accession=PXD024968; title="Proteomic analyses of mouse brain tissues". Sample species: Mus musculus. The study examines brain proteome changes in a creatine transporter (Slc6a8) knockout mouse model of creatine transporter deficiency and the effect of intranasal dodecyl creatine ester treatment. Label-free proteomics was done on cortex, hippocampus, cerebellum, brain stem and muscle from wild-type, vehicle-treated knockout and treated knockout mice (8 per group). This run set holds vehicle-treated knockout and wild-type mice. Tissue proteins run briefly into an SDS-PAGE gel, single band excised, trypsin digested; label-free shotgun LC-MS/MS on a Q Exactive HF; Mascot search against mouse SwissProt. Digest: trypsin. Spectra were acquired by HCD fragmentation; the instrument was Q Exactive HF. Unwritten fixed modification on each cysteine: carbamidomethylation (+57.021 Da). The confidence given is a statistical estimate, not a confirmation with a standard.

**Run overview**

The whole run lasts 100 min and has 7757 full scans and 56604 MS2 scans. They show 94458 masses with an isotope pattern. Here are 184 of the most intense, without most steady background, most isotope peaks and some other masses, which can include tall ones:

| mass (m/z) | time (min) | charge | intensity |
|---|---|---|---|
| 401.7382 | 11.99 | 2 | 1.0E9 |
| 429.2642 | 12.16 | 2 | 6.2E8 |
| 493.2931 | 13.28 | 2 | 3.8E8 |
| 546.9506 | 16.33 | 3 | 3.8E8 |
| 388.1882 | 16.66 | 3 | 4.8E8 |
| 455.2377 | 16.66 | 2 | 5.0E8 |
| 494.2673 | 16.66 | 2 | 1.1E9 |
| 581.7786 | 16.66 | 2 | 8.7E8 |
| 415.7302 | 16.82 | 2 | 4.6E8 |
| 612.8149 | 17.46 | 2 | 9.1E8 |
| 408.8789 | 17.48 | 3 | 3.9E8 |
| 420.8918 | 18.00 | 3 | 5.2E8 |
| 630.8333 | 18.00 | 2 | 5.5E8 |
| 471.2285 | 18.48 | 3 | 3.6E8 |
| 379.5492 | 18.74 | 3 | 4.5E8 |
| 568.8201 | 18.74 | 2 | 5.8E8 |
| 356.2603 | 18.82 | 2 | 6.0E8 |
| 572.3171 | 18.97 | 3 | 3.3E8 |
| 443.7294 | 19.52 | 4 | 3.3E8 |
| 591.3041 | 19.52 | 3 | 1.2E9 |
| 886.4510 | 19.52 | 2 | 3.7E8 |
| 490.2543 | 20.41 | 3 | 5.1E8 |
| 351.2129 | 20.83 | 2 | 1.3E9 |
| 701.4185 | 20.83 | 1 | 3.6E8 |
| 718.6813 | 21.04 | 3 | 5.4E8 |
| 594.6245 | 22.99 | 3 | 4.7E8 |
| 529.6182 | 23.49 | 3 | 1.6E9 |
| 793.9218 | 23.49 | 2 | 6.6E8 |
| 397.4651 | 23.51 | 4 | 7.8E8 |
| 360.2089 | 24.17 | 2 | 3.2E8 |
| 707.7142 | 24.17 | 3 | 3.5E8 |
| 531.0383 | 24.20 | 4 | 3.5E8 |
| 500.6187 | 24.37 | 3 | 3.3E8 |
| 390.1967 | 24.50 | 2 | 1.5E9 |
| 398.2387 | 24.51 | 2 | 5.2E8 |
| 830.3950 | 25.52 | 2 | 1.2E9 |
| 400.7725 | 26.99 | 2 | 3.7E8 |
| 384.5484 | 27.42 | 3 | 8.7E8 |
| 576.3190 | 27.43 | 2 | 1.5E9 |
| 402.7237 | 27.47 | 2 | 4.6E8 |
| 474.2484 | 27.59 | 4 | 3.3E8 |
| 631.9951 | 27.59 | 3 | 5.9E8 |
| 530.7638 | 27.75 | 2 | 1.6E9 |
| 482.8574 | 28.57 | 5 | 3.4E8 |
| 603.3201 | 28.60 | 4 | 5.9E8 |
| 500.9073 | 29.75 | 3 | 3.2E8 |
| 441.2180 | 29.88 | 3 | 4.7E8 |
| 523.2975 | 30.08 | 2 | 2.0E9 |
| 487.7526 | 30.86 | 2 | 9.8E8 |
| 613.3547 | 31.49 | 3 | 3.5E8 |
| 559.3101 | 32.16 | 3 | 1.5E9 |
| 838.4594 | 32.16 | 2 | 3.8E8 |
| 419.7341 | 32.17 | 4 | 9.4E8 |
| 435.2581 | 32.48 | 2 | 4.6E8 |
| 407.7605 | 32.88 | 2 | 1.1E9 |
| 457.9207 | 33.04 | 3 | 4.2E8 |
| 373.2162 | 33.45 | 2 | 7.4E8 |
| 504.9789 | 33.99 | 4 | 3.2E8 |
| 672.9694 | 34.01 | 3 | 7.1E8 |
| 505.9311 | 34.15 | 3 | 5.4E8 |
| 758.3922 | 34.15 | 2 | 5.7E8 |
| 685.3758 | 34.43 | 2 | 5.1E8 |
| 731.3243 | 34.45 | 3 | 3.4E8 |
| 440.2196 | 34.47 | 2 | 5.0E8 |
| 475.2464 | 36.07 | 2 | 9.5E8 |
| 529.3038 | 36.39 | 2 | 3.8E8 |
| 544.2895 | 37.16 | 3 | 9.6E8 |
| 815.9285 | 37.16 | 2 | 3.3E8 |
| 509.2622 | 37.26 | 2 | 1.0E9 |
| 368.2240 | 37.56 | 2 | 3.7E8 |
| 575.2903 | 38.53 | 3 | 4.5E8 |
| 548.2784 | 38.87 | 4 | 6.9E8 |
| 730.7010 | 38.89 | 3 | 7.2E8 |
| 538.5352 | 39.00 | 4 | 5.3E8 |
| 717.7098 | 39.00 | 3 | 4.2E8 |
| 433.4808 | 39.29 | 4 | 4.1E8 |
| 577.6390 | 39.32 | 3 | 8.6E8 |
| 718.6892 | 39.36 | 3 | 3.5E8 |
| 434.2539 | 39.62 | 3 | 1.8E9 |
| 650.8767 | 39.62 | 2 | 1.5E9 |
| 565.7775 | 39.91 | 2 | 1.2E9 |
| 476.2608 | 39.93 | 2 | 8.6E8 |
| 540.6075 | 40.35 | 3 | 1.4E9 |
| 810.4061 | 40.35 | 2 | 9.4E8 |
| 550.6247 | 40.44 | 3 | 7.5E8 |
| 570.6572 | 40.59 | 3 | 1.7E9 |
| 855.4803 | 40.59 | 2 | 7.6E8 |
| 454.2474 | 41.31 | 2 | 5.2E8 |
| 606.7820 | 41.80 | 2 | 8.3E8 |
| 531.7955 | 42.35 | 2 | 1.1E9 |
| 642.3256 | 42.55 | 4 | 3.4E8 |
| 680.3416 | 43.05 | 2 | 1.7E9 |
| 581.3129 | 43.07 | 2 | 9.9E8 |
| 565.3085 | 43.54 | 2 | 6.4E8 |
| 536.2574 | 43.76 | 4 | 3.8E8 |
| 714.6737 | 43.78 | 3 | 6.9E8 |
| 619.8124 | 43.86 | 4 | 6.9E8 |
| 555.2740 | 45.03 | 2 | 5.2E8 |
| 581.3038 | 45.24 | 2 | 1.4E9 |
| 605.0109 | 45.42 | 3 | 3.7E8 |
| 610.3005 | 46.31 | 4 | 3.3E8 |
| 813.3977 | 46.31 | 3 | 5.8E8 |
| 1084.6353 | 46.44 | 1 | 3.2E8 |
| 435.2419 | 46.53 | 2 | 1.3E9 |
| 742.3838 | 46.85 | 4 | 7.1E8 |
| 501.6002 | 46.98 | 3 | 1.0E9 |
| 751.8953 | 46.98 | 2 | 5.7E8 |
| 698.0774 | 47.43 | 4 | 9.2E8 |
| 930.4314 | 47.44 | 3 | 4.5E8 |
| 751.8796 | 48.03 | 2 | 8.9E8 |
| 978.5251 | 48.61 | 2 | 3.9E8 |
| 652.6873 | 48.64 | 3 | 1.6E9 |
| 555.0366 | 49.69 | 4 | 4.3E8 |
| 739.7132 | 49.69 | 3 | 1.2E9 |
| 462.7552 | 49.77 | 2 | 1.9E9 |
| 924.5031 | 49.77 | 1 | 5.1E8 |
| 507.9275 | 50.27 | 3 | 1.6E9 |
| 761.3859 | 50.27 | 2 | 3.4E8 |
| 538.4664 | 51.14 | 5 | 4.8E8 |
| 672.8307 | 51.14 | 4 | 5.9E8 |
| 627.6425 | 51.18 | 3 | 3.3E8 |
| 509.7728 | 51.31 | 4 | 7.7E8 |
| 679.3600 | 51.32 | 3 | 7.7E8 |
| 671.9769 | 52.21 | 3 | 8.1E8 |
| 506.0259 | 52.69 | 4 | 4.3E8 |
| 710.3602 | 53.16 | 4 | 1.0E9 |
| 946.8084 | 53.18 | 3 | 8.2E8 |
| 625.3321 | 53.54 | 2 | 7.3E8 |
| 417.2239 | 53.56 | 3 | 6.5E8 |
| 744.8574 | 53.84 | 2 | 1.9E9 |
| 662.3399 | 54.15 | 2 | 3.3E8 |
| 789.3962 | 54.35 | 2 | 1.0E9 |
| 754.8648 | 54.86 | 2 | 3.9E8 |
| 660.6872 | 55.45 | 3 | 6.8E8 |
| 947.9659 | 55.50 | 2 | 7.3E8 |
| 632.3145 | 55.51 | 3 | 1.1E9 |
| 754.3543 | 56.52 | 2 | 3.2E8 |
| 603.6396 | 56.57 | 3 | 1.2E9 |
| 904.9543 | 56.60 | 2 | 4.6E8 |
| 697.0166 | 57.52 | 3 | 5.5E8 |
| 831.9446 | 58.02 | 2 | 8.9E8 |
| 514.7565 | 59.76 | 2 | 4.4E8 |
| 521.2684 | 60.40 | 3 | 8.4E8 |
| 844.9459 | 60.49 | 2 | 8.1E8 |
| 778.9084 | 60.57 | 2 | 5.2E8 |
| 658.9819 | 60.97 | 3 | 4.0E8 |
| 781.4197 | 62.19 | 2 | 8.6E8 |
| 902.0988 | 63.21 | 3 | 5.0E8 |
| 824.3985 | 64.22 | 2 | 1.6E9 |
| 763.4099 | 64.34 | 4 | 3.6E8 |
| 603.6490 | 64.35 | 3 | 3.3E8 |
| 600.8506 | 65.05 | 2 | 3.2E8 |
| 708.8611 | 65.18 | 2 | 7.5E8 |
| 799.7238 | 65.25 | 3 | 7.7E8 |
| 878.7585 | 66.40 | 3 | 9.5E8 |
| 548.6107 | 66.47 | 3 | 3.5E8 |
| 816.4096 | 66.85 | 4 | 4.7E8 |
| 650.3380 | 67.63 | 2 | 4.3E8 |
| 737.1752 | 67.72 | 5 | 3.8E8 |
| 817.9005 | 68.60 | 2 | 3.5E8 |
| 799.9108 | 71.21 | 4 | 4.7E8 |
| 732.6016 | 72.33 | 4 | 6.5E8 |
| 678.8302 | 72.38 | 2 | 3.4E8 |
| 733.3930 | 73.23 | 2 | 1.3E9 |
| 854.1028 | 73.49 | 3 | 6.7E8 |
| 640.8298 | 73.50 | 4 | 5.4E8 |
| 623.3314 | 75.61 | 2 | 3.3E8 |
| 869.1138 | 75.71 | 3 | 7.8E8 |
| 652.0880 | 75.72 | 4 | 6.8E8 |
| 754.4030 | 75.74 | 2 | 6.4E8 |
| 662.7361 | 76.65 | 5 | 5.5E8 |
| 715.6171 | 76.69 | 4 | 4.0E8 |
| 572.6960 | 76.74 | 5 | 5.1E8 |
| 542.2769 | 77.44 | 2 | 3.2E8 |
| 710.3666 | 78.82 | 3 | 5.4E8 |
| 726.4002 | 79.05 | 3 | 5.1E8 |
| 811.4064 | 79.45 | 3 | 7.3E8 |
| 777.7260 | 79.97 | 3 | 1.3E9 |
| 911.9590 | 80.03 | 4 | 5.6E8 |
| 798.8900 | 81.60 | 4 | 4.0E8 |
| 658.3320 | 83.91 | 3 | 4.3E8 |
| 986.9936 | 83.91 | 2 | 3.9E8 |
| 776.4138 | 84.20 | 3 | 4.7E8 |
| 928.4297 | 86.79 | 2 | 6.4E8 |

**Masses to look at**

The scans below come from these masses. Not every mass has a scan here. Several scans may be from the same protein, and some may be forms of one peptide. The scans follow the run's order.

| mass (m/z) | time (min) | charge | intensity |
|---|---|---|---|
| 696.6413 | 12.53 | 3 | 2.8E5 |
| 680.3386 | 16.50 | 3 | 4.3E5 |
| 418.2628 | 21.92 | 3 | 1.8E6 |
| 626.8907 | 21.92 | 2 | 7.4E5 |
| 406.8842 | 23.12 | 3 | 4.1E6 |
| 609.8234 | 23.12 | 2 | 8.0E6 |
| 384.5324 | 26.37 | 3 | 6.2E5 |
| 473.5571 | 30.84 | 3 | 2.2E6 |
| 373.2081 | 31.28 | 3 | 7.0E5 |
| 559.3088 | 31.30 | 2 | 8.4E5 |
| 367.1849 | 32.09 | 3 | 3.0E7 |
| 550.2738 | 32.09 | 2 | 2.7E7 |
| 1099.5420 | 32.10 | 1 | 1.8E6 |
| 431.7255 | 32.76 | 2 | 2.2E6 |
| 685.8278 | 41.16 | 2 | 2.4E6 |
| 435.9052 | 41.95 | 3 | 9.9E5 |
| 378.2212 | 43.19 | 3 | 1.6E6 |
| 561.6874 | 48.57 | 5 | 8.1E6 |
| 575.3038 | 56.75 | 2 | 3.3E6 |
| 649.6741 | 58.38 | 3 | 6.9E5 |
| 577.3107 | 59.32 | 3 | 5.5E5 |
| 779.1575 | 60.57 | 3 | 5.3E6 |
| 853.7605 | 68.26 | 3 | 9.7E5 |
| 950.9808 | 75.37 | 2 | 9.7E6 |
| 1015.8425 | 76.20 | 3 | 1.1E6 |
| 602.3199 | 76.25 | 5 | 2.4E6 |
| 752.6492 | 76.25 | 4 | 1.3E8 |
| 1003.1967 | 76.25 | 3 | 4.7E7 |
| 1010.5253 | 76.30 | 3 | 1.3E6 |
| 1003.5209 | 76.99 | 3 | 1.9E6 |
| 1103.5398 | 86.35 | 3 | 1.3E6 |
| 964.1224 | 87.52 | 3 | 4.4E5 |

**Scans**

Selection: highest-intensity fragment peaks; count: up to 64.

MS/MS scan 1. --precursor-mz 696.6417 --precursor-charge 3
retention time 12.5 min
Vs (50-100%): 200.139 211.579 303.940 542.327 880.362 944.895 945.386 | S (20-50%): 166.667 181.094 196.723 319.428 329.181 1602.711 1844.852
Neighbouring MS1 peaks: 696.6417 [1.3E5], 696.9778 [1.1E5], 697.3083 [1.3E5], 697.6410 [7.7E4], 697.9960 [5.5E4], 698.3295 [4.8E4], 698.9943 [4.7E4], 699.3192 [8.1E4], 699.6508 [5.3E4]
Interpretation: AKECWEQEHEEREAEK
ID confidence: 0.60
Also possible: anything else, 0.40
Protein: Troponin I, slow skeletal muscle (Tnni1, Q9WUZ5), if the peptide is right
Identified fragments:
880.362 → y13^2
944.895 → y14^2
200.139 → b2
329.181 → b3

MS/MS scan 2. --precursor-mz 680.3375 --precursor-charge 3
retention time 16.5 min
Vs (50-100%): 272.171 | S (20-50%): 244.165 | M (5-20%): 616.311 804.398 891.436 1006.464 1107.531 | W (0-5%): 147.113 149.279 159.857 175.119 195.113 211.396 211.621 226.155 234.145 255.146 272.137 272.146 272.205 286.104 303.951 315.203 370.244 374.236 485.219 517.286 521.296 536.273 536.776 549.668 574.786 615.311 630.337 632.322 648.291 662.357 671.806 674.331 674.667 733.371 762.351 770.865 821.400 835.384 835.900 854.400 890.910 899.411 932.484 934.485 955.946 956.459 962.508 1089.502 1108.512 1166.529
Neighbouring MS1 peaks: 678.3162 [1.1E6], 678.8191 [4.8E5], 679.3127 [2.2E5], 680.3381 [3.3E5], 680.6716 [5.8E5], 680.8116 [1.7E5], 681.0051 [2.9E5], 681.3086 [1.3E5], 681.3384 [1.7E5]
Interpretation: KLQEMSSKTDSATDTTAPK
ID confidence: 0.99
Protein: Fatty acid synthase (Fasn, P19096)
Identified fragments:
244.165 → y2
891.436 → y9
1107.531 → y11
1006.464 → y10
804.398 → b7
147.113 → y1
674.667 → precursor-17^3
733.371 → y7
899.411 → y17^2
955.946 → y18^2
226.155 → y2-18
674.331 → precursor-18^3
932.484 → b8
835.384 → y16^2
574.786 → b10^2
762.351 → y15-17^2
315.203 → y3
890.910 → y17-17^2
370.244 → b3
854.400 → b16-17^2
630.337 → b5
770.865 → y15^2
1089.502 → y11-18
632.322 → y6

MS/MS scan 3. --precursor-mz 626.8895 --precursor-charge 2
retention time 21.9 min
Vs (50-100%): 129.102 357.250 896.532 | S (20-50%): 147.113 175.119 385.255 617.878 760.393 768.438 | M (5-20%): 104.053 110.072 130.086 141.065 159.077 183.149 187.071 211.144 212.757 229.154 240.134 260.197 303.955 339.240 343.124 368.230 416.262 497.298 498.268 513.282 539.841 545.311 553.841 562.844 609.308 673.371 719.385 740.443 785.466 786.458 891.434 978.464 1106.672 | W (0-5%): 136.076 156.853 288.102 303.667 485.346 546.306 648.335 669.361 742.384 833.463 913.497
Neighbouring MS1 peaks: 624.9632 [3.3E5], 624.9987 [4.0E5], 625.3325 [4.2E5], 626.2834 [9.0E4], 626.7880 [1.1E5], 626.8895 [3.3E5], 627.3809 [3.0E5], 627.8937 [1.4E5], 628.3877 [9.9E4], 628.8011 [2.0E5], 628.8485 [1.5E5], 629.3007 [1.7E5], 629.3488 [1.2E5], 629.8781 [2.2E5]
Interpretation: AGIRDGVVKPLK
ID confidence: 0.99
Protein: Fatty acid synthase (Fasn, P19096)
Identified fragments:
896.532 → b9
357.250 → y3
129.102 → y1-18
147.113 → y1
768.438 → b8
617.878 → precursor-18^2
497.298 → b10^2
339.240 → y3-18
553.841 → b11^2
130.086 → y1-17
513.282 → b5
1106.672 → b11
740.443 → a8
260.197 → y2
485.346 → y4
669.361 → b7

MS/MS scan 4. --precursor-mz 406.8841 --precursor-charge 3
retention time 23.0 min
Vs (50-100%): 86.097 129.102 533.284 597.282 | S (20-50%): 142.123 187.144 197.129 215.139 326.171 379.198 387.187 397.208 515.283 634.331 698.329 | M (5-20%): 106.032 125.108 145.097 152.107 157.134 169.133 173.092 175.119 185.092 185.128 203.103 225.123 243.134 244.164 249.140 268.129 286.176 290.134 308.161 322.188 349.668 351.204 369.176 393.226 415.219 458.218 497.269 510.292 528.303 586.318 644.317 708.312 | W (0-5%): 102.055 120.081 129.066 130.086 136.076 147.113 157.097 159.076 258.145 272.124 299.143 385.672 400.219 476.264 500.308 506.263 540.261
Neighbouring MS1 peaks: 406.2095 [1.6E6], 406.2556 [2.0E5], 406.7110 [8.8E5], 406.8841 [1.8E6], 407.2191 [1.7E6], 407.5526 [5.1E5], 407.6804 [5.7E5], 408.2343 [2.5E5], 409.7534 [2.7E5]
Interpretation: TIEQIHKEAK + a sodium ion in place of a proton (+21.982 Da) (site open)
ID confidence: 0.90
Protein: Eukaryotic translation initiation factor 4 gamma 3 (Eif4g3, Q80XI3)
Identified fragments:
86.097 → immonium L/I
129.102 → y1-18
187.144 → a2
634.331 → y5
197.129 → b2-18
215.139 → b2
326.171 → b3-18
185.092 → y3^2
249.140 → y4^2
497.269 → y4
369.176 → y3
130.086 → y1-17
147.113 → y1
102.055 → immonium E

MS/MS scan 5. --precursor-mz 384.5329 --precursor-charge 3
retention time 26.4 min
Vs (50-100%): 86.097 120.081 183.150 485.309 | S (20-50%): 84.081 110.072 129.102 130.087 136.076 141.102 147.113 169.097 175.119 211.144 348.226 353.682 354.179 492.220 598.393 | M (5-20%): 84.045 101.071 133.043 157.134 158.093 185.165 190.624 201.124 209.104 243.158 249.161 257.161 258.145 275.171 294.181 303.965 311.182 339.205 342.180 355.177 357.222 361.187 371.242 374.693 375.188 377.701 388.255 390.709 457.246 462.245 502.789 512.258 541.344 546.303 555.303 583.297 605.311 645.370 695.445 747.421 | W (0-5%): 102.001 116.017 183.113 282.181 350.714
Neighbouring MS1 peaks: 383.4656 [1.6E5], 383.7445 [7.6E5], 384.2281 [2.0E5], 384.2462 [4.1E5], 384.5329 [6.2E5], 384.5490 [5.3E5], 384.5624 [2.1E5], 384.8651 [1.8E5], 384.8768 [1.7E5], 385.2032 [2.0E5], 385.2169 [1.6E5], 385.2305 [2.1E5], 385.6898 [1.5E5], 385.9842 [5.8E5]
Interpretation: CCLAHLLHK
ID confidence: 0.50
Also possible: anything else, 0.50
Protein: Hormone-sensitive lipase (Lipe, P54310), if the peptide is right
Identified fragments:
86.097 → immonium L/I
84.081 → immonium K-17
129.102 → y1-18
147.113 → y1
110.072 → immonium H
130.087 → y1-17
133.043 → a1
Probably mixed in: APLPIQK [z=2] - b2 169.097, y2 275.171, b3 282.181, y3 388.255, y4 485.309, y5 598.393, y6 695.445

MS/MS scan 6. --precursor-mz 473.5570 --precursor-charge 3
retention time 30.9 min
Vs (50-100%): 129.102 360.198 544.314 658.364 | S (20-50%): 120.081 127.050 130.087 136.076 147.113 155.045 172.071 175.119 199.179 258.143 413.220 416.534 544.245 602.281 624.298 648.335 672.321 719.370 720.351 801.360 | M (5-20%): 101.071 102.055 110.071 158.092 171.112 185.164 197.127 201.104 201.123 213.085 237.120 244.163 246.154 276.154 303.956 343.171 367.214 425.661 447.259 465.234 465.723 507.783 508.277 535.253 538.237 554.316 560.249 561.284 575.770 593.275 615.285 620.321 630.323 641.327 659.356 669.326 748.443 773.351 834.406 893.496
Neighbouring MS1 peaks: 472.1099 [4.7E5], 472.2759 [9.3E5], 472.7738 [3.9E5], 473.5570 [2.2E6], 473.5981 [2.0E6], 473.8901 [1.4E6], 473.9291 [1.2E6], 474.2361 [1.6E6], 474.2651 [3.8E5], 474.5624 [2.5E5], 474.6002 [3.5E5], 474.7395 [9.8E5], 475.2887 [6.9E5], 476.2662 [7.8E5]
Interpretation: GNPTVEVDLHTAK with a calcium ion in place of two protons (+37.947 Da); the site is not settled
ID confidence: 0.40
Also possible: QGKGTSSCSLHEK, 0.10; anything else, 0.50
Protein: Beta-enolase (Eno3, P21550), if the peptide is right
Identified fragments for the first candidate:
129.102 → y1-18
147.113 → y1
672.321 → y12-18^2
130.087 → y1-17
624.298 → y11^2
155.045 → b2-17
172.071 → b2
416.534 → y11^3
615.285 → y11-18^2
110.071 → immonium H
575.770 → y10^2
201.123 → y2-17

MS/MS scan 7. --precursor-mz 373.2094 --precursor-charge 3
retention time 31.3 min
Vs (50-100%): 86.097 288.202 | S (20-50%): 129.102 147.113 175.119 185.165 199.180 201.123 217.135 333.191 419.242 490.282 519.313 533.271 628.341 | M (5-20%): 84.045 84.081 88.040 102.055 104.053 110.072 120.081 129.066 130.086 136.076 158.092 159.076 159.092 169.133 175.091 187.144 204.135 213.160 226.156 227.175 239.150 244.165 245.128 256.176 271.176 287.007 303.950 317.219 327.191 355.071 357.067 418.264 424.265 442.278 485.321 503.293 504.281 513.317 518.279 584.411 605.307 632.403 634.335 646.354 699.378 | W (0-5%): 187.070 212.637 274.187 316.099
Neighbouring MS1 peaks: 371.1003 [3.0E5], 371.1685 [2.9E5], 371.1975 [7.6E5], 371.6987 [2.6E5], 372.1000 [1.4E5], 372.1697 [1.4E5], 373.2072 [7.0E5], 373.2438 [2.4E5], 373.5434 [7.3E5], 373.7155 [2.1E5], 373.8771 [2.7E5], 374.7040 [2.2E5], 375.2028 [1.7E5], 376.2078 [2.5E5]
Interpretation: VRVSADAMLR
ID confidence: 0.99
Protein: Troponin I, slow skeletal muscle (Tnni1, Q9WUZ5)
Identified fragments:
86.097 → immonium L/I
288.202 → y2
419.242 → y3
175.119 → y1
628.341 → b6
490.282 → y4
104.053 → immonium M
120.081 → b2-17^2
513.317 → b5
442.278 → b4
605.307 → y5
485.321 → a5
239.150 → b2-17
88.040 → immonium D
256.176 → b2
699.378 → b7
159.076 → int(SA)
158.092 → y1-17
424.265 → b4-18
271.176 → y2-17
212.637 → b4-18^2
187.070 → int(AD)

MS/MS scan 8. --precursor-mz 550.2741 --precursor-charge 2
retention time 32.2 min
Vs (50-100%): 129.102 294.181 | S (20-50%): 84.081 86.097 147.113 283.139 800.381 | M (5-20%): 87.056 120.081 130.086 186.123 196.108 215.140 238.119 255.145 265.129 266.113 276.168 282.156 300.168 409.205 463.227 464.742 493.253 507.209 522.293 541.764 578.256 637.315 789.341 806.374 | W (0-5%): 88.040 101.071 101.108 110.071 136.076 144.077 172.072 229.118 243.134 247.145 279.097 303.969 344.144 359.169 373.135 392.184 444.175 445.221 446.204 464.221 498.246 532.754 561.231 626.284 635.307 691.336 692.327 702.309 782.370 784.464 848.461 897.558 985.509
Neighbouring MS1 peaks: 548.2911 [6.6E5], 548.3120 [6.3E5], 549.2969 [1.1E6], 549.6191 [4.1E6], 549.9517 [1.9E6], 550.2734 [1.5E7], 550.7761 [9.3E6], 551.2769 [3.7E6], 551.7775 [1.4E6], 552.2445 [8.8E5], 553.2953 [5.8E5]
Interpretation: NGKYDLDFK
ID confidence: 0.99
Protein: Beta-enolase (Eno3, P21550)
Identified fragments:
129.102 → y1-18
294.181 → y2
800.381 → y6
84.081 → immonium K-17
147.113 → y1
86.097 → immonium L/I
283.139 → b3-17
120.081 → immonium F
130.086 → y1-17
186.123 → int(GK)
637.315 → y5
522.293 → y4
276.168 → y2-18
806.374 → b7
493.253 → y8^2
409.205 → y3
507.209 → int(YDLD)
463.227 → b4
282.156 → b3-18
464.742 → y7^2
789.341 → b7-17
87.056 → a1
300.168 → b3
541.764 → precursor-17^2
578.256 → b5
344.144 → int(DLD)
561.231 → b5-17
88.040 → immonium D
172.072 → b2
101.108 → immonium K
279.097 → int(YD)
144.077 → a2
136.076 → immonium Y
985.509 → y8
446.204 → b4-17
691.336 → b6
229.118 → int(DL)
392.184 → y3-17
445.221 → b4-18
782.370 → y6-18

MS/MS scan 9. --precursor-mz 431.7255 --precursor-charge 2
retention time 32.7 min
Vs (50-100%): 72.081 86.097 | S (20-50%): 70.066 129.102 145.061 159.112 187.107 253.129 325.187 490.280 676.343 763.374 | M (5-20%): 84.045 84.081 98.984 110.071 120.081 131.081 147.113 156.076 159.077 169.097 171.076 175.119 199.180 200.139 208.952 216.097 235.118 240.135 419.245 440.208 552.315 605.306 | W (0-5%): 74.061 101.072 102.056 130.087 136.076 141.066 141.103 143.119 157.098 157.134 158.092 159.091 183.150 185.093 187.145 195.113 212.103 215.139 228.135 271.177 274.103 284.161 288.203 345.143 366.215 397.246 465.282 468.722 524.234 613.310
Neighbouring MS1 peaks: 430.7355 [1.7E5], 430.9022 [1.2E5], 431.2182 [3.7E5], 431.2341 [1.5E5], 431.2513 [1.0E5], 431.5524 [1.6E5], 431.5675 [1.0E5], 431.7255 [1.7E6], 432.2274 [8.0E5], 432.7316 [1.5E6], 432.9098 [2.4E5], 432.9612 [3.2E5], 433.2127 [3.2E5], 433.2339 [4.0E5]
Against scan 7, this peptide measures about 255.17 Da lighter. The peaks in common include scan 7's y1, y2, y3, y4 and y5. Shifted by that mass: that scan's b4 to 187.107 (b2 here).
Interpretation: VSADAMLR
ID confidence: 0.99
Protein: Troponin I, slow skeletal muscle (Tnni1, Q9WUZ5)
Identified fragments:
72.081 → immonium V
86.097 → immonium L/I
159.112 → a2
490.280 → y4
763.374 → y7
187.107 → b2
676.343 → y6
175.119 → y1
605.306 → y5
169.097 → b2-18
159.077 → int(SA)
131.081 → int(SA-28)
240.135 → b3-18
419.245 → y3
274.103 → int(SAD)
271.177 → y2-17
288.203 → y2
158.092 → y1-17
345.143 → int(SADA)
141.066 → int(SA-18)

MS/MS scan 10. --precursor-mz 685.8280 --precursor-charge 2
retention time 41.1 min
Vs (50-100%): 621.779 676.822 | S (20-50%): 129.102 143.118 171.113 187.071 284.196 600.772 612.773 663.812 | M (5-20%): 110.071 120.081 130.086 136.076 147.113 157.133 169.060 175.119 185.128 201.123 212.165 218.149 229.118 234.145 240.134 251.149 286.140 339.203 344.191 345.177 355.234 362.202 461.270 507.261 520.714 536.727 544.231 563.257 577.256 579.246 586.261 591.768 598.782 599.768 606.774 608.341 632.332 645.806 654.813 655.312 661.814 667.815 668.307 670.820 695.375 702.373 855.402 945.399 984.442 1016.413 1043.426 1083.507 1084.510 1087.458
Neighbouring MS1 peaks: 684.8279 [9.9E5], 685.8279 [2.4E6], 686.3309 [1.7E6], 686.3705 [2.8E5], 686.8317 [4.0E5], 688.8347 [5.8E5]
Interpretation: no confident match

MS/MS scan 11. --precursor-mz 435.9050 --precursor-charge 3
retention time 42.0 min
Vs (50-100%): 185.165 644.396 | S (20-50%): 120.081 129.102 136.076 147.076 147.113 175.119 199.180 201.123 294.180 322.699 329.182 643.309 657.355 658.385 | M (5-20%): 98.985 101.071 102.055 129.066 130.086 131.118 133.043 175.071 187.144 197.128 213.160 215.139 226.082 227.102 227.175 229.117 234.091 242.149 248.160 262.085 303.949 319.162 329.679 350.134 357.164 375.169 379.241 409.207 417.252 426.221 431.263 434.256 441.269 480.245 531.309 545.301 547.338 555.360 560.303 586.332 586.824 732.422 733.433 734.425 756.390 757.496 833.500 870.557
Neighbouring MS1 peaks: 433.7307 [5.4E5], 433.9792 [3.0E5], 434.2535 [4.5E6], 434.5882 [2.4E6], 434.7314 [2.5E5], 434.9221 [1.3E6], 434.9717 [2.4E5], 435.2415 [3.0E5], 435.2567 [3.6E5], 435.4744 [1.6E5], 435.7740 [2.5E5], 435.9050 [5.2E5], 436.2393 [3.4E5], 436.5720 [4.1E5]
Interpretation: SSCTIIPLMKR
ID confidence: 0.99
Protein: Fatty acid synthase (Fasn, P19096)
Identified fragments:
644.396 → y5
322.699 → y5^2
175.119 → y1
147.076 → a2
133.043 → immonium C(cam)
175.071 → b2
434.256 → y3
547.338 → y4
870.557 → y7
379.241 → y6^2
375.169 → int(CTI)

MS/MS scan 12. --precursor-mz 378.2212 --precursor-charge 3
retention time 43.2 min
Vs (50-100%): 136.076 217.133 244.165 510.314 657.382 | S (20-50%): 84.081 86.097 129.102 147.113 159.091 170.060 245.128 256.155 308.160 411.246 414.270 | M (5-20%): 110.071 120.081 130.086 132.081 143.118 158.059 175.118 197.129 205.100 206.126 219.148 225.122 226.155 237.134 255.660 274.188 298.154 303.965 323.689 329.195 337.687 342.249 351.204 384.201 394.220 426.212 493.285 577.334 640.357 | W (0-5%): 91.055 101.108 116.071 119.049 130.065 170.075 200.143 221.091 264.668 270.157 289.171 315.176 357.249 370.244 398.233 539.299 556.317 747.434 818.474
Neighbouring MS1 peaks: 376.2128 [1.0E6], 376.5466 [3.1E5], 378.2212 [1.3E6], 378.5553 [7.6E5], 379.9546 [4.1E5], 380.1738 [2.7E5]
Interpretation: WKAGLYGLPK
ID confidence: 0.99
Protein: Fatty acid synthase (Fasn, P19096)
Identified fragments:
244.165 → y2
136.076 → immonium Y
86.097 → immonium L/I
414.270 → y4
84.081 → immonium K-17
129.102 → y1-18
147.113 → y1
159.091 → immonium W
226.155 → y2-18
577.334 → y5
426.212 → b4-17
130.086 → y1-17
298.154 → b2-17
289.171 → y5^2
357.249 → y3
539.299 → b5-17
556.317 → b5
747.434 → y7
818.474 → y8
370.244 → int(KAGL)
101.108 → immonium K

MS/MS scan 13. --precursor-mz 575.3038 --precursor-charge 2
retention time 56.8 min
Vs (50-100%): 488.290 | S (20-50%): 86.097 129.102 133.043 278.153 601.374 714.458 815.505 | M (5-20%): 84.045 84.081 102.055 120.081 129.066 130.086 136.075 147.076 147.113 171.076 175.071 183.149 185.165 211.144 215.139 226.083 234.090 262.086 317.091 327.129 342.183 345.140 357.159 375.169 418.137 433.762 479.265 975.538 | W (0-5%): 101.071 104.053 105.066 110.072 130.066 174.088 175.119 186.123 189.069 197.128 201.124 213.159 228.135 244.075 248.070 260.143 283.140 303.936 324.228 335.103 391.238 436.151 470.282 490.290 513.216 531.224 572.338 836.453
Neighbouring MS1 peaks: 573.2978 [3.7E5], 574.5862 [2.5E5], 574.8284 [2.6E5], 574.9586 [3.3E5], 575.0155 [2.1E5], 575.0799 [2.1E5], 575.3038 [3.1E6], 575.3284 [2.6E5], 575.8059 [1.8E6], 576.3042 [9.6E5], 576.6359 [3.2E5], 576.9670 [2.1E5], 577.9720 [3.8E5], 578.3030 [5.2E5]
Against scan 11, the neutral mass is about 156.10 Da lighter. The peaks in common include scan 11's b2. Shifted by that mass: scan 11's y3 to 278.153 (y2 here), y4 to 391.238 (y3 here), y5 to 488.290 (y4 here), y7 to 714.458 (y6 here).
Interpretation: SSCTIIPLMK
ID confidence: 0.99
Protein: Fatty acid synthase (Fasn, P19096)
Identified fragments:
488.290 → y4
86.097 → immonium L/I
133.043 → immonium C(cam)
601.374 → y5
129.102 → y1-18
815.505 → y7
714.458 → y6
278.153 → y2
147.076 → a2
84.081 → immonium K-17
147.113 → y1
317.091 → b3-18
211.144 → int(IP)
175.071 → b2
130.086 → y1-17
342.183 → int(PLM)
215.139 → int(TI)
183.149 → int(IP-28)
375.169 → int(CTI)
975.538 → y8
262.086 → int(CT)
479.265 → y8-18^2
418.137 → b4-18
234.090 → int(CT-28)
357.159 → int(CTI-18)
531.224 → b5-18
391.238 → y3
104.053 → immonium M
244.075 → int(CT-18)
335.103 → b3
260.143 → y2-18
436.151 → b4
197.128 → int(TI-18)
248.070 → int(SC)
324.228 → int(IIP)
470.282 → y4-18

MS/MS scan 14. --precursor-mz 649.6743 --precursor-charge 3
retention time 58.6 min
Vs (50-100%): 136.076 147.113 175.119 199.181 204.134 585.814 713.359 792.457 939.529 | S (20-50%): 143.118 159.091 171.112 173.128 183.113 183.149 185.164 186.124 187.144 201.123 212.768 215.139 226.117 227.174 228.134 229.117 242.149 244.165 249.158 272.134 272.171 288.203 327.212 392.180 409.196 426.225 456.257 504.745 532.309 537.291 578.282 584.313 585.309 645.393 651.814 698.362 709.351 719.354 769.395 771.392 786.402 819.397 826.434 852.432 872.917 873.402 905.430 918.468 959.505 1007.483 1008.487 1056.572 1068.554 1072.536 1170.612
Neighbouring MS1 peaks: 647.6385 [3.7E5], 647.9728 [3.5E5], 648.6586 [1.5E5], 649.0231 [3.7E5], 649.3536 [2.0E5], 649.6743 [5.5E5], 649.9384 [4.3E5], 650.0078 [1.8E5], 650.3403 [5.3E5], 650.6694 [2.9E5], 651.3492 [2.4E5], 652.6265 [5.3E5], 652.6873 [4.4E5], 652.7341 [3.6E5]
Interpretation: RDHKDNLEFFLTNLGK
ID confidence: 0.99
Protein: Fatty acid synthase (Fasn, P19096)
Identified fragments:
939.529 → y8
147.113 → y1
204.134 → y2
792.457 → y7
532.309 → y5
504.745 → b8^2
578.282 → b9^2
1008.487 → b8
272.134 → b2
645.393 → y6
651.814 → b10^2
537.291 → b4
186.124 → y2-18
409.196 → b3

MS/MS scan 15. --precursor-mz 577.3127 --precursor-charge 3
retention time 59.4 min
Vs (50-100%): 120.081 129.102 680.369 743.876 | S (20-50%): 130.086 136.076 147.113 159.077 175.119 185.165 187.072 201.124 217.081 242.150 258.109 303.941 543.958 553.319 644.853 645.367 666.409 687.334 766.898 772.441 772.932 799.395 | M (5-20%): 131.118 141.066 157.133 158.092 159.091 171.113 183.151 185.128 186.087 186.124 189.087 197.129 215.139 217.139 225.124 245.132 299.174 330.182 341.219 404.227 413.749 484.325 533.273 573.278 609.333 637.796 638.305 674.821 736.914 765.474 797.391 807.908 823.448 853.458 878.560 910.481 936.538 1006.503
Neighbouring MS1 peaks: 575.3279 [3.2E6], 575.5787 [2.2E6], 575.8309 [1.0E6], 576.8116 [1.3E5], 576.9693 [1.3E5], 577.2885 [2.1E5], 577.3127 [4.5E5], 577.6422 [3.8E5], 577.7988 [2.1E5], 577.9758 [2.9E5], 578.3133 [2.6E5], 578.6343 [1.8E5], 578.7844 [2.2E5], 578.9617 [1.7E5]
Interpretation: GEALAAYLDGREPVLR
ID confidence: 0.99
Protein: Ras-interacting protein 1 (Rasip1, Q3U0S6)
Identified fragments:
680.369 → y12^2
136.076 → immonium Y
175.119 → y1
187.072 → b2
772.441 → y14^2
644.853 → y11^2
258.109 → b3
159.077 → a2
736.914 → y13^2
413.749 → y7^2
484.325 → y4
609.333 → y10^2
158.092 → y1-17

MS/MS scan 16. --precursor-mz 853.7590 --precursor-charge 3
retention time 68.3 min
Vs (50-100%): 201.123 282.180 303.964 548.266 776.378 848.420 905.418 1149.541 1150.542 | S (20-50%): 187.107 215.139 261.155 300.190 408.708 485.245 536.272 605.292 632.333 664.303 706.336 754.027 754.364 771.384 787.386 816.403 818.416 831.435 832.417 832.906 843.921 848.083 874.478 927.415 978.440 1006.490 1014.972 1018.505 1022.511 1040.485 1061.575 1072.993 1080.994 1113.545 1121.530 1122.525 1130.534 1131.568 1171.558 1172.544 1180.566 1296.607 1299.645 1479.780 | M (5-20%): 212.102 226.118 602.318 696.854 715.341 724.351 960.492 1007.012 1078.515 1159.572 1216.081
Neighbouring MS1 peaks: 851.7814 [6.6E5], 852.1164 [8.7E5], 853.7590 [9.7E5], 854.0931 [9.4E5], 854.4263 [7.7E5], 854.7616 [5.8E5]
Interpretation: LSVVDQEKVDKFMIELDGTENK with a sodium ion in place of a proton (+21.982 Da); the site is not settled
ID confidence: 0.90
Protein: Beta-enolase (Eno3, P21550)
Identified fragments:
282.180 → b3-18
848.420 → precursor-17^3 isotope
548.266 → y5
905.418 → y8
201.123 → b2
1150.542 → y10 isotope
1149.541 → y10
776.378 → y7
1080.994 → y18^2
1130.534 → y19^2
1018.505 → y9
261.155 → y2
1171.558 → y20-17^2
1296.607 → y11
848.083 → precursor-17^3
754.364 → y19^3 isotope
300.190 → b3
632.333 → b11^2
536.272 → b5
1121.530 → y19-18^2
187.107 → int(SV)
771.384 → b13^2
1006.490 → b17^2
754.027 → y19^3
696.854 → b12-18^2

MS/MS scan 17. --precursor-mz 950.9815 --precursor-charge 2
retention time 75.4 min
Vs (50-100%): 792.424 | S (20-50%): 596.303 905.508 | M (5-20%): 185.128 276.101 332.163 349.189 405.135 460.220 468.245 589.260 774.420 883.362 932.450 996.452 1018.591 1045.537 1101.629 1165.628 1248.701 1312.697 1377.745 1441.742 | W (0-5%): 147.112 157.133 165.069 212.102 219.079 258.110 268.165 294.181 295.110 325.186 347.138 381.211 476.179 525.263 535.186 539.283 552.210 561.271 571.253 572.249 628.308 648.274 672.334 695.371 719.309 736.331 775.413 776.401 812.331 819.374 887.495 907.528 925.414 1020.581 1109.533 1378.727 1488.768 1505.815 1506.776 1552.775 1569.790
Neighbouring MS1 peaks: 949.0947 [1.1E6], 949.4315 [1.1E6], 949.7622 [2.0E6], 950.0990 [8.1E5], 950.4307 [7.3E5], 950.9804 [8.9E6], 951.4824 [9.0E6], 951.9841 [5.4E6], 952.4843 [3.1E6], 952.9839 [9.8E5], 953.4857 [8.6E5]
Interpretation: LAM[Oxidation]QEFM[Oxidation]ILPVGASSFK
ID confidence: 0.99
Protein: Beta-enolase (Eno3, P21550)
Identified fragments:
792.424 → y8
905.508 → y9
596.303 → y6
1312.697 → y12
1018.591 → y10
1165.628 → y11
1248.701 → y12-64
468.245 → y4
276.101 → int(M[Oxidation]Q)
1101.629 → y11-64
332.163 → b3
1441.742 → y13
589.260 → b5
996.452 → b8
883.362 → b7
932.450 → b8-64
774.420 → y8-18
460.220 → b4
185.128 → b2
1045.537 → b9-64
1377.745 → y13-64
539.283 → y5
1109.533 → b9
819.374 → b7-64
381.211 → y3
552.210 → int(M[Oxidation]QEF)
736.331 → b6
294.181 → y2
525.263 → b5-64
887.495 → y9-18
258.110 → int(QE)
347.138 → int(AM[Oxidation]Q)
147.112 → y1
476.179 → int(AM[Oxidation]QE)
695.371 → y7
325.186 → int(PVGA)
571.253 → b5-18
1552.775 → y14-17
1569.790 → y14
719.309 → b6-17
776.401 → y14-18^2
672.334 → b6-64
295.110 → int(FM[Oxidation])
219.079 → int(AM[Oxidation])
268.165 → b3-64
561.271 → a5
157.133 → a2

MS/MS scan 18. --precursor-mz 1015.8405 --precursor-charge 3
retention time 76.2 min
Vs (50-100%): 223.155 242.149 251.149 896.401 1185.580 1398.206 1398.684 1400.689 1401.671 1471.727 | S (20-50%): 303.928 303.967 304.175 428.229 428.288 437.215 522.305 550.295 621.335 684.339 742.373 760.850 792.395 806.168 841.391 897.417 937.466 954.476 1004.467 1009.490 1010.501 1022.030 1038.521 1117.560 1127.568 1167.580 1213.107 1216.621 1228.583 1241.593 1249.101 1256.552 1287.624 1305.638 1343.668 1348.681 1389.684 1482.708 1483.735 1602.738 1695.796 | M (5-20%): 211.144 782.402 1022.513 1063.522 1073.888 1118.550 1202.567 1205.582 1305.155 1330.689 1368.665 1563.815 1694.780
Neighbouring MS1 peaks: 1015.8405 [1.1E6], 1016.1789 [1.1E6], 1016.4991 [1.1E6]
Interpretation: no reliable match

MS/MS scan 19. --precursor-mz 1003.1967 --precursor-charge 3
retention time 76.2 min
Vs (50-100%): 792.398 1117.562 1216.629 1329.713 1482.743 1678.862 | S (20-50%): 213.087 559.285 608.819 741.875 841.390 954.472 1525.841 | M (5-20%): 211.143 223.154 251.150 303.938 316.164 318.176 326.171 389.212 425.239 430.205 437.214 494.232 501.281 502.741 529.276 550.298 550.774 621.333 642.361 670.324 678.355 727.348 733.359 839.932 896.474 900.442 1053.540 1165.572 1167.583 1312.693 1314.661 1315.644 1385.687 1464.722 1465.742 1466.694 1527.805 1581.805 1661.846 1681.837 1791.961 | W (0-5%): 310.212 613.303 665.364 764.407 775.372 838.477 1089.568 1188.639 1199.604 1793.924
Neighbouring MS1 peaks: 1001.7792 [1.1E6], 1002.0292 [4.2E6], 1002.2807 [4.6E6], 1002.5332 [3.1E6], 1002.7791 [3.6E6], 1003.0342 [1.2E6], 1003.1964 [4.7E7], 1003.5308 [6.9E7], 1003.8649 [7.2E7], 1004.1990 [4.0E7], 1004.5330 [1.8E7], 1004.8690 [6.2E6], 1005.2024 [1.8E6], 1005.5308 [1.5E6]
Interpretation: HIADLAGNPDLVLPVPAFNVINGGSHAGNK
ID confidence: 0.99
Protein: Beta-enolase (Eno3, P21550)
Identified fragments:
1482.743 → y15
1678.862 → y17
792.398 → b8
1216.629 → b12
1329.713 → b13
1117.562 → b11
741.875 → y15^2
954.472 → y10
559.285 → b11^2
841.390 → y9
213.087 → int(PD)
1525.841 → b15
608.819 → b12^2
1167.583 → y12
502.741 → b10^2
326.171 → int(PDL)
621.333 → b6
727.348 → y8
529.276 → int(PAFNV)
223.154 → a2
1314.661 → y13
1053.540 → y11
251.150 → b2
839.932 → y17^2
430.205 → int(PAFN)
1791.961 → y18
1661.846 → y17-17
494.232 → b10-17^2
678.355 → b7
1581.805 → y16
733.359 → y15-17^2
425.239 → int(PDLV)
896.474 → y18^2
211.143 → int(LP)
1385.687 → y14
318.176 → y3
1464.722 → y15-18
550.298 → b5
316.164 → int(PAF)
1312.693 → b13-17
389.212 → y4
670.324 → y7
437.214 → b4
550.774 → b11-17^2
642.361 → int(PAFNVI)
1089.568 → a11
310.212 → int(VLP)
764.407 → a8
665.364 → b13^2
1199.604 → b12-17
775.372 → b8-17
613.303 → y6
1188.639 → a12

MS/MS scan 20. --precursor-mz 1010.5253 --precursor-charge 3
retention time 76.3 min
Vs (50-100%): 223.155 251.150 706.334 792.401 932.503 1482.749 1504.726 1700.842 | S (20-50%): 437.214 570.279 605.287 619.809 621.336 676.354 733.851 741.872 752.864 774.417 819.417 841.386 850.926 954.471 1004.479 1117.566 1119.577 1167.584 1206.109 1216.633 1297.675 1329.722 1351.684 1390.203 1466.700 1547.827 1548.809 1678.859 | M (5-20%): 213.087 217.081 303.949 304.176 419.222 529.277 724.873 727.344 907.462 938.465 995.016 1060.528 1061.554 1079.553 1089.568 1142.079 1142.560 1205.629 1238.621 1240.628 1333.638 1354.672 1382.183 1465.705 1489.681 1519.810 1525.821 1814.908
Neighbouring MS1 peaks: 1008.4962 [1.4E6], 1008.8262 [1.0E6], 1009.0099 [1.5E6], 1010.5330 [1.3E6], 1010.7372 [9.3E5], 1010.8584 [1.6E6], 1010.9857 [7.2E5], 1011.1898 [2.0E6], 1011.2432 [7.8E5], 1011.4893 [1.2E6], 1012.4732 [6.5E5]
Relative to scan 19, the neutral mass is about 21.99 Da heavier. Shared peaks include that scan's b8, y8, y9, y10, y12, y15, y15^2 and y17. Moved by the same mass, divided by the ion's charge: that scan's b11^2 to 570.279, b12 to 1238.621, b12^2 to 619.809, b13 to 1351.684, b13^2 to 676.354.
Interpretation: HIADLAGNPDLVLPVPAFNVINGGSHAGNK plus a sodium ion in place of a proton (+21.982 Da), site not determined
ID confidence: 0.90
Protein: Beta-enolase (Eno3, P21550)
Identified fragments:
223.155 → a2
251.150 → b2
1482.749 → y15
792.401 → b8
1390.203 → y28^2
1547.827 → b15
1351.684 → b13
621.336 → b6
1678.859 → y17
741.872 → y15^2
954.471 → y10
619.809 → b12^2
1119.577 → y22^2
676.354 → b13^2
1466.700 → y15-17 isotope
841.386 → y9
1167.584 → y12
437.214 → b4
774.417 → b15^2
570.279 → b11^2
724.873 → b14^2
727.344 → y8
1240.628 → y25^2
1238.621 → b12
1465.705 → y15-17
1519.810 → a15
1354.672 → y27^2
529.277 → int(PAFNV)
304.176 → b3-18

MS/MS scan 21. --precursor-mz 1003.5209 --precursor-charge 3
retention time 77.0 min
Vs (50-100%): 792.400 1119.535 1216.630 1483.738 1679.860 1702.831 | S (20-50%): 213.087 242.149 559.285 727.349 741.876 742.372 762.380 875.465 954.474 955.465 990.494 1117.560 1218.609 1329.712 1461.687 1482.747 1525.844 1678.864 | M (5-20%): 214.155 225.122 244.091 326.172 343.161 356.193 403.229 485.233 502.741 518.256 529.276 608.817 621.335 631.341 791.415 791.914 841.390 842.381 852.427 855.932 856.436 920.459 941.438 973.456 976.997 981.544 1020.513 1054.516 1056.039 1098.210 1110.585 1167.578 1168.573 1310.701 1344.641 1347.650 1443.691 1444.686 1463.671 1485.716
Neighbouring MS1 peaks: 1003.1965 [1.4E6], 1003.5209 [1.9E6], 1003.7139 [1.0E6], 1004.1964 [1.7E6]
Against scan 19, this peptide measures about 0.97 Da heavier. Recurring here: that scan's b10^2, b11, b11^2, b12, b12^2, b13, b15 and y8. Shifted by that mass: scan 19's y9 to 842.381, y10 to 955.465, y11 to 1054.516, y12 to 1168.573, y15 to 1483.738.
Interpretation: HIADLAGNPDLVLPVPAFNVIN[Deamidated]GGSHAGNK
ID confidence: 0.55
Also possible: HIADLAGNPDLVLPVPAFN[Deamidated]VINGGSHAGNK, 0.20; HIADLAGNPDLVLPVPAFNVINGGSHAGNK at M+1, 0.10; anything else, 0.15
Protein: Beta-enolase (Eno3, P21550)
Identified fragments for the first candidate:
1679.860 → y17
1483.738 → y15
1216.630 → b12
792.400 → b8
1329.712 → b13
1117.560 → b11
742.372 → y15^2
242.149 → int(LAG)
559.285 → b11^2
1525.844 → b15
727.349 → y8
955.465 → y10
356.193 → int(LAGN)
608.817 → b12^2
502.741 → b10^2
1168.573 → y12
529.276 → int(PAFNV)
326.172 → int(PDL)
621.335 → b6
791.914 → y16^2
842.381 → y9
1310.701 → b26^2
1054.516 → y11
343.161 → int(IN[Deamidated]GG)

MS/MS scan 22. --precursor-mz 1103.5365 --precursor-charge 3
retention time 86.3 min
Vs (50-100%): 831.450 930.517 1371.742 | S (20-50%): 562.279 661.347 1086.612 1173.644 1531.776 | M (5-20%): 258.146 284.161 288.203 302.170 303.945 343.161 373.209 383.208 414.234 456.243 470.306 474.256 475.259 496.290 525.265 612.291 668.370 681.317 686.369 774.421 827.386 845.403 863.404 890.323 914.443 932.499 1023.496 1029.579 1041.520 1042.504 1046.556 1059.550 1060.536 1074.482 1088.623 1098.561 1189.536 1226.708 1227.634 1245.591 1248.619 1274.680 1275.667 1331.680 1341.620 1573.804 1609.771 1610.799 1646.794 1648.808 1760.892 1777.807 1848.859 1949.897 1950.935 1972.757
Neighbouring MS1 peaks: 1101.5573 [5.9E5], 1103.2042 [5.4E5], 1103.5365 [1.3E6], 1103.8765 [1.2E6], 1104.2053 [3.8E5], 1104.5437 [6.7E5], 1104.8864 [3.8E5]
Interpretation: STLATSSSQPVWLTAMDCPTSGVVGLVNCLR at M+1
ID confidence: 0.85
Also possible: anything else, 0.15
Protein: Fatty acid synthase (Fasn, P19096)
Identified fragments:
831.450 → y7
1371.742 → y13
930.517 → y8
562.279 → y4
1086.612 → y10
661.347 → y5
1173.644 → y11
1531.776 → y14
1646.794 → y15
383.208 → int(PVW)
1777.807 → y16
863.404 → b9
284.161 → b3-18
686.369 → y13^2
1610.799 → y30^2
1029.579 → y9
1274.680 → y12
1059.550 → b11
1848.859 → y17
774.421 → y6
288.203 → y2
845.403 → b9-18
1023.496 → y19-17^2
1245.591 → b12
1949.897 → y18
373.209 → b4
302.170 → b3
456.243 → b5-18
1041.520 → b11-18
496.290 → int(PVWL)
1042.504 → b11-17
474.256 → b5
343.161 → int(PTSG)

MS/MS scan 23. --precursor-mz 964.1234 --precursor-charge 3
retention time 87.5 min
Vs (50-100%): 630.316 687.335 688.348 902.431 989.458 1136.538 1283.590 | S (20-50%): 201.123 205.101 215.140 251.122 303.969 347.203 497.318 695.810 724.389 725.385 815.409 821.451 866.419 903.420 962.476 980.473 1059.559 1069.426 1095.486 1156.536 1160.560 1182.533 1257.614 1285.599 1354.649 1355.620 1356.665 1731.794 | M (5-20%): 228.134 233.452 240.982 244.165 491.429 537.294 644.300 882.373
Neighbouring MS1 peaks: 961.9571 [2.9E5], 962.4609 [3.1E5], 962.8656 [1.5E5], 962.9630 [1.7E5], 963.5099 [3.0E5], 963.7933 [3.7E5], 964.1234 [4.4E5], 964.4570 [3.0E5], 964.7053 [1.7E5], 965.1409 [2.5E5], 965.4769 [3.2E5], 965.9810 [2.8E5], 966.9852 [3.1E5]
Interpretation: TMTQSLVTLAEDNMAFFSSQGPGETAR at M+1
ID confidence: 0.85
Also possible: anything else, 0.15
Protein: Hormone-sensitive lipase (Lipe, P54310)
Identified fragments:
687.335 → y7
989.458 → y10
1136.538 → y11
630.316 → y6
1283.590 → y12
902.431 → y9
1354.649 → y13
815.409 → y8
205.101 → a2
347.203 → y3
201.123 → int(SL)
215.140 → int(TL)
644.300 → b6-18

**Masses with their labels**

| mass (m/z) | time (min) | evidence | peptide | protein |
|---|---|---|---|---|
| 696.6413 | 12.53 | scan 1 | AKECWEQEHEEREAEK (uncertain) | Tnni1, if the peptide is right |
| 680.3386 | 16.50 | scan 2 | KLQEMSSKTDSATDTTAPK | Fasn |
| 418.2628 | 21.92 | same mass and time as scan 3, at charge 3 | AGIRDGVVKPLK | Fasn |
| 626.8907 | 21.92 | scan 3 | AGIRDGVVKPLK | Fasn |
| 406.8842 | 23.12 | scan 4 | TIEQIHKEAK and a sodium ion in place of a proton (+21.982 Da), position not fixed by the fragments | Eif4g3 |
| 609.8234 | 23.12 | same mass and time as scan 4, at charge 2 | TIEQIHKEAK with a sodium ion in place of a proton (+21.982 Da); the site is not settled | Eif4g3 |
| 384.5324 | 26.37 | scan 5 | CCLAHLLHK (only a guess) | Lipe, if the peptide is right |
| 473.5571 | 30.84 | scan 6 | GNPTVEVDLHTAK and a calcium ion in place of two protons (+37.947 Da), position not fixed by the fragments (only a guess) | Eno3, if the peptide is right |
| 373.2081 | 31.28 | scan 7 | VRVSADAMLR | Tnni1 |
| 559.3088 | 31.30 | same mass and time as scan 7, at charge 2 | VRVSADAMLR | Tnni1 |
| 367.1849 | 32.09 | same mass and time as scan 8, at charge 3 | NGKYDLDFK | Eno3 |
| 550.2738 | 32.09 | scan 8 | NGKYDLDFK | Eno3 |
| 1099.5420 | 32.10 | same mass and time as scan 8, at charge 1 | NGKYDLDFK | Eno3 |
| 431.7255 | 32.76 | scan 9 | VSADAMLR | Tnni1 |
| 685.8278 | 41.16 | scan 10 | unknown | - |
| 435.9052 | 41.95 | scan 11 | SSCTIIPLMKR | Fasn |
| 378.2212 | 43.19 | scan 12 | WKAGLYGLPK | Fasn |
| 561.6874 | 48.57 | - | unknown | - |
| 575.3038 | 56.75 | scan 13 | SSCTIIPLMK | Fasn |
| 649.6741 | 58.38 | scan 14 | RDHKDNLEFFLTNLGK | Fasn |
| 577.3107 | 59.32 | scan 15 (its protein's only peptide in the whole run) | GEALAAYLDGREPVLR | Rasip1 (rests on one peptide) |
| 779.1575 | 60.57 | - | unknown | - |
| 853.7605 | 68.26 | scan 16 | LSVVDQEKVDKFMIELDGTENK with a sodium ion in place of a proton (+21.982 Da) (unlocalised) | Eno3 |
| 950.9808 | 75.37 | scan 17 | LAM[Oxidation]QEFM[Oxidation]ILPVGASSFK | Eno3 |
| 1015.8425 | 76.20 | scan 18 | unknown | - |
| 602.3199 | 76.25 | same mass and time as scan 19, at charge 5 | HIADLAGNPDLVLPVPAFNVINGGSHAGNK | Eno3 |
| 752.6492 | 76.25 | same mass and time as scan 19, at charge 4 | HIADLAGNPDLVLPVPAFNVINGGSHAGNK | Eno3 |
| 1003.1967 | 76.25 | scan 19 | HIADLAGNPDLVLPVPAFNVINGGSHAGNK | Eno3 |
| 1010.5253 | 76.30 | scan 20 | HIADLAGNPDLVLPVPAFNVINGGSHAGNK and a sodium ion in place of a proton (+21.982 Da), position not fixed by the fragments | Eno3 |
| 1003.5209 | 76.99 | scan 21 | HIADLAGNPDLVLPVPAFNVIN[Deamidated]GGSHAGNK (modification uncertain) | Eno3 |
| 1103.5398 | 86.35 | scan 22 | STLATSSSQPVWLTAMDCPTSGVVGLVNCLR at M+1 | Fasn |
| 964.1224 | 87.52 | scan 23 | TMTQSLVTLAEDNMAFFSSQGPGETAR at M+1 | Lipe |

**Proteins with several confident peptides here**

- Scans 2, 3, 11, 12, 13, 14 and 22: 7 peptides of Fatty acid synthase (Fasn, P19096). These scans cover residues 40-49, 777-802, 1424-1454, 1809-1820 and 2180-2198 of its 2504 residues.
- Scans 7 and 9: 2 peptides of Troponin I, slow skeletal muscle (Tnni1, Q9WUZ5). These scans cover residues 116-125 of its 187 residues. Scan 1 may belong here too.
- Scans 8, 16, 17, 19, 20 and 21: 4 peptides of Beta-enolase (Eno3, P21550). These scans cover residues 82-103, 133-179 and 254-262 of its 434 residues. Scan 6 may belong here too.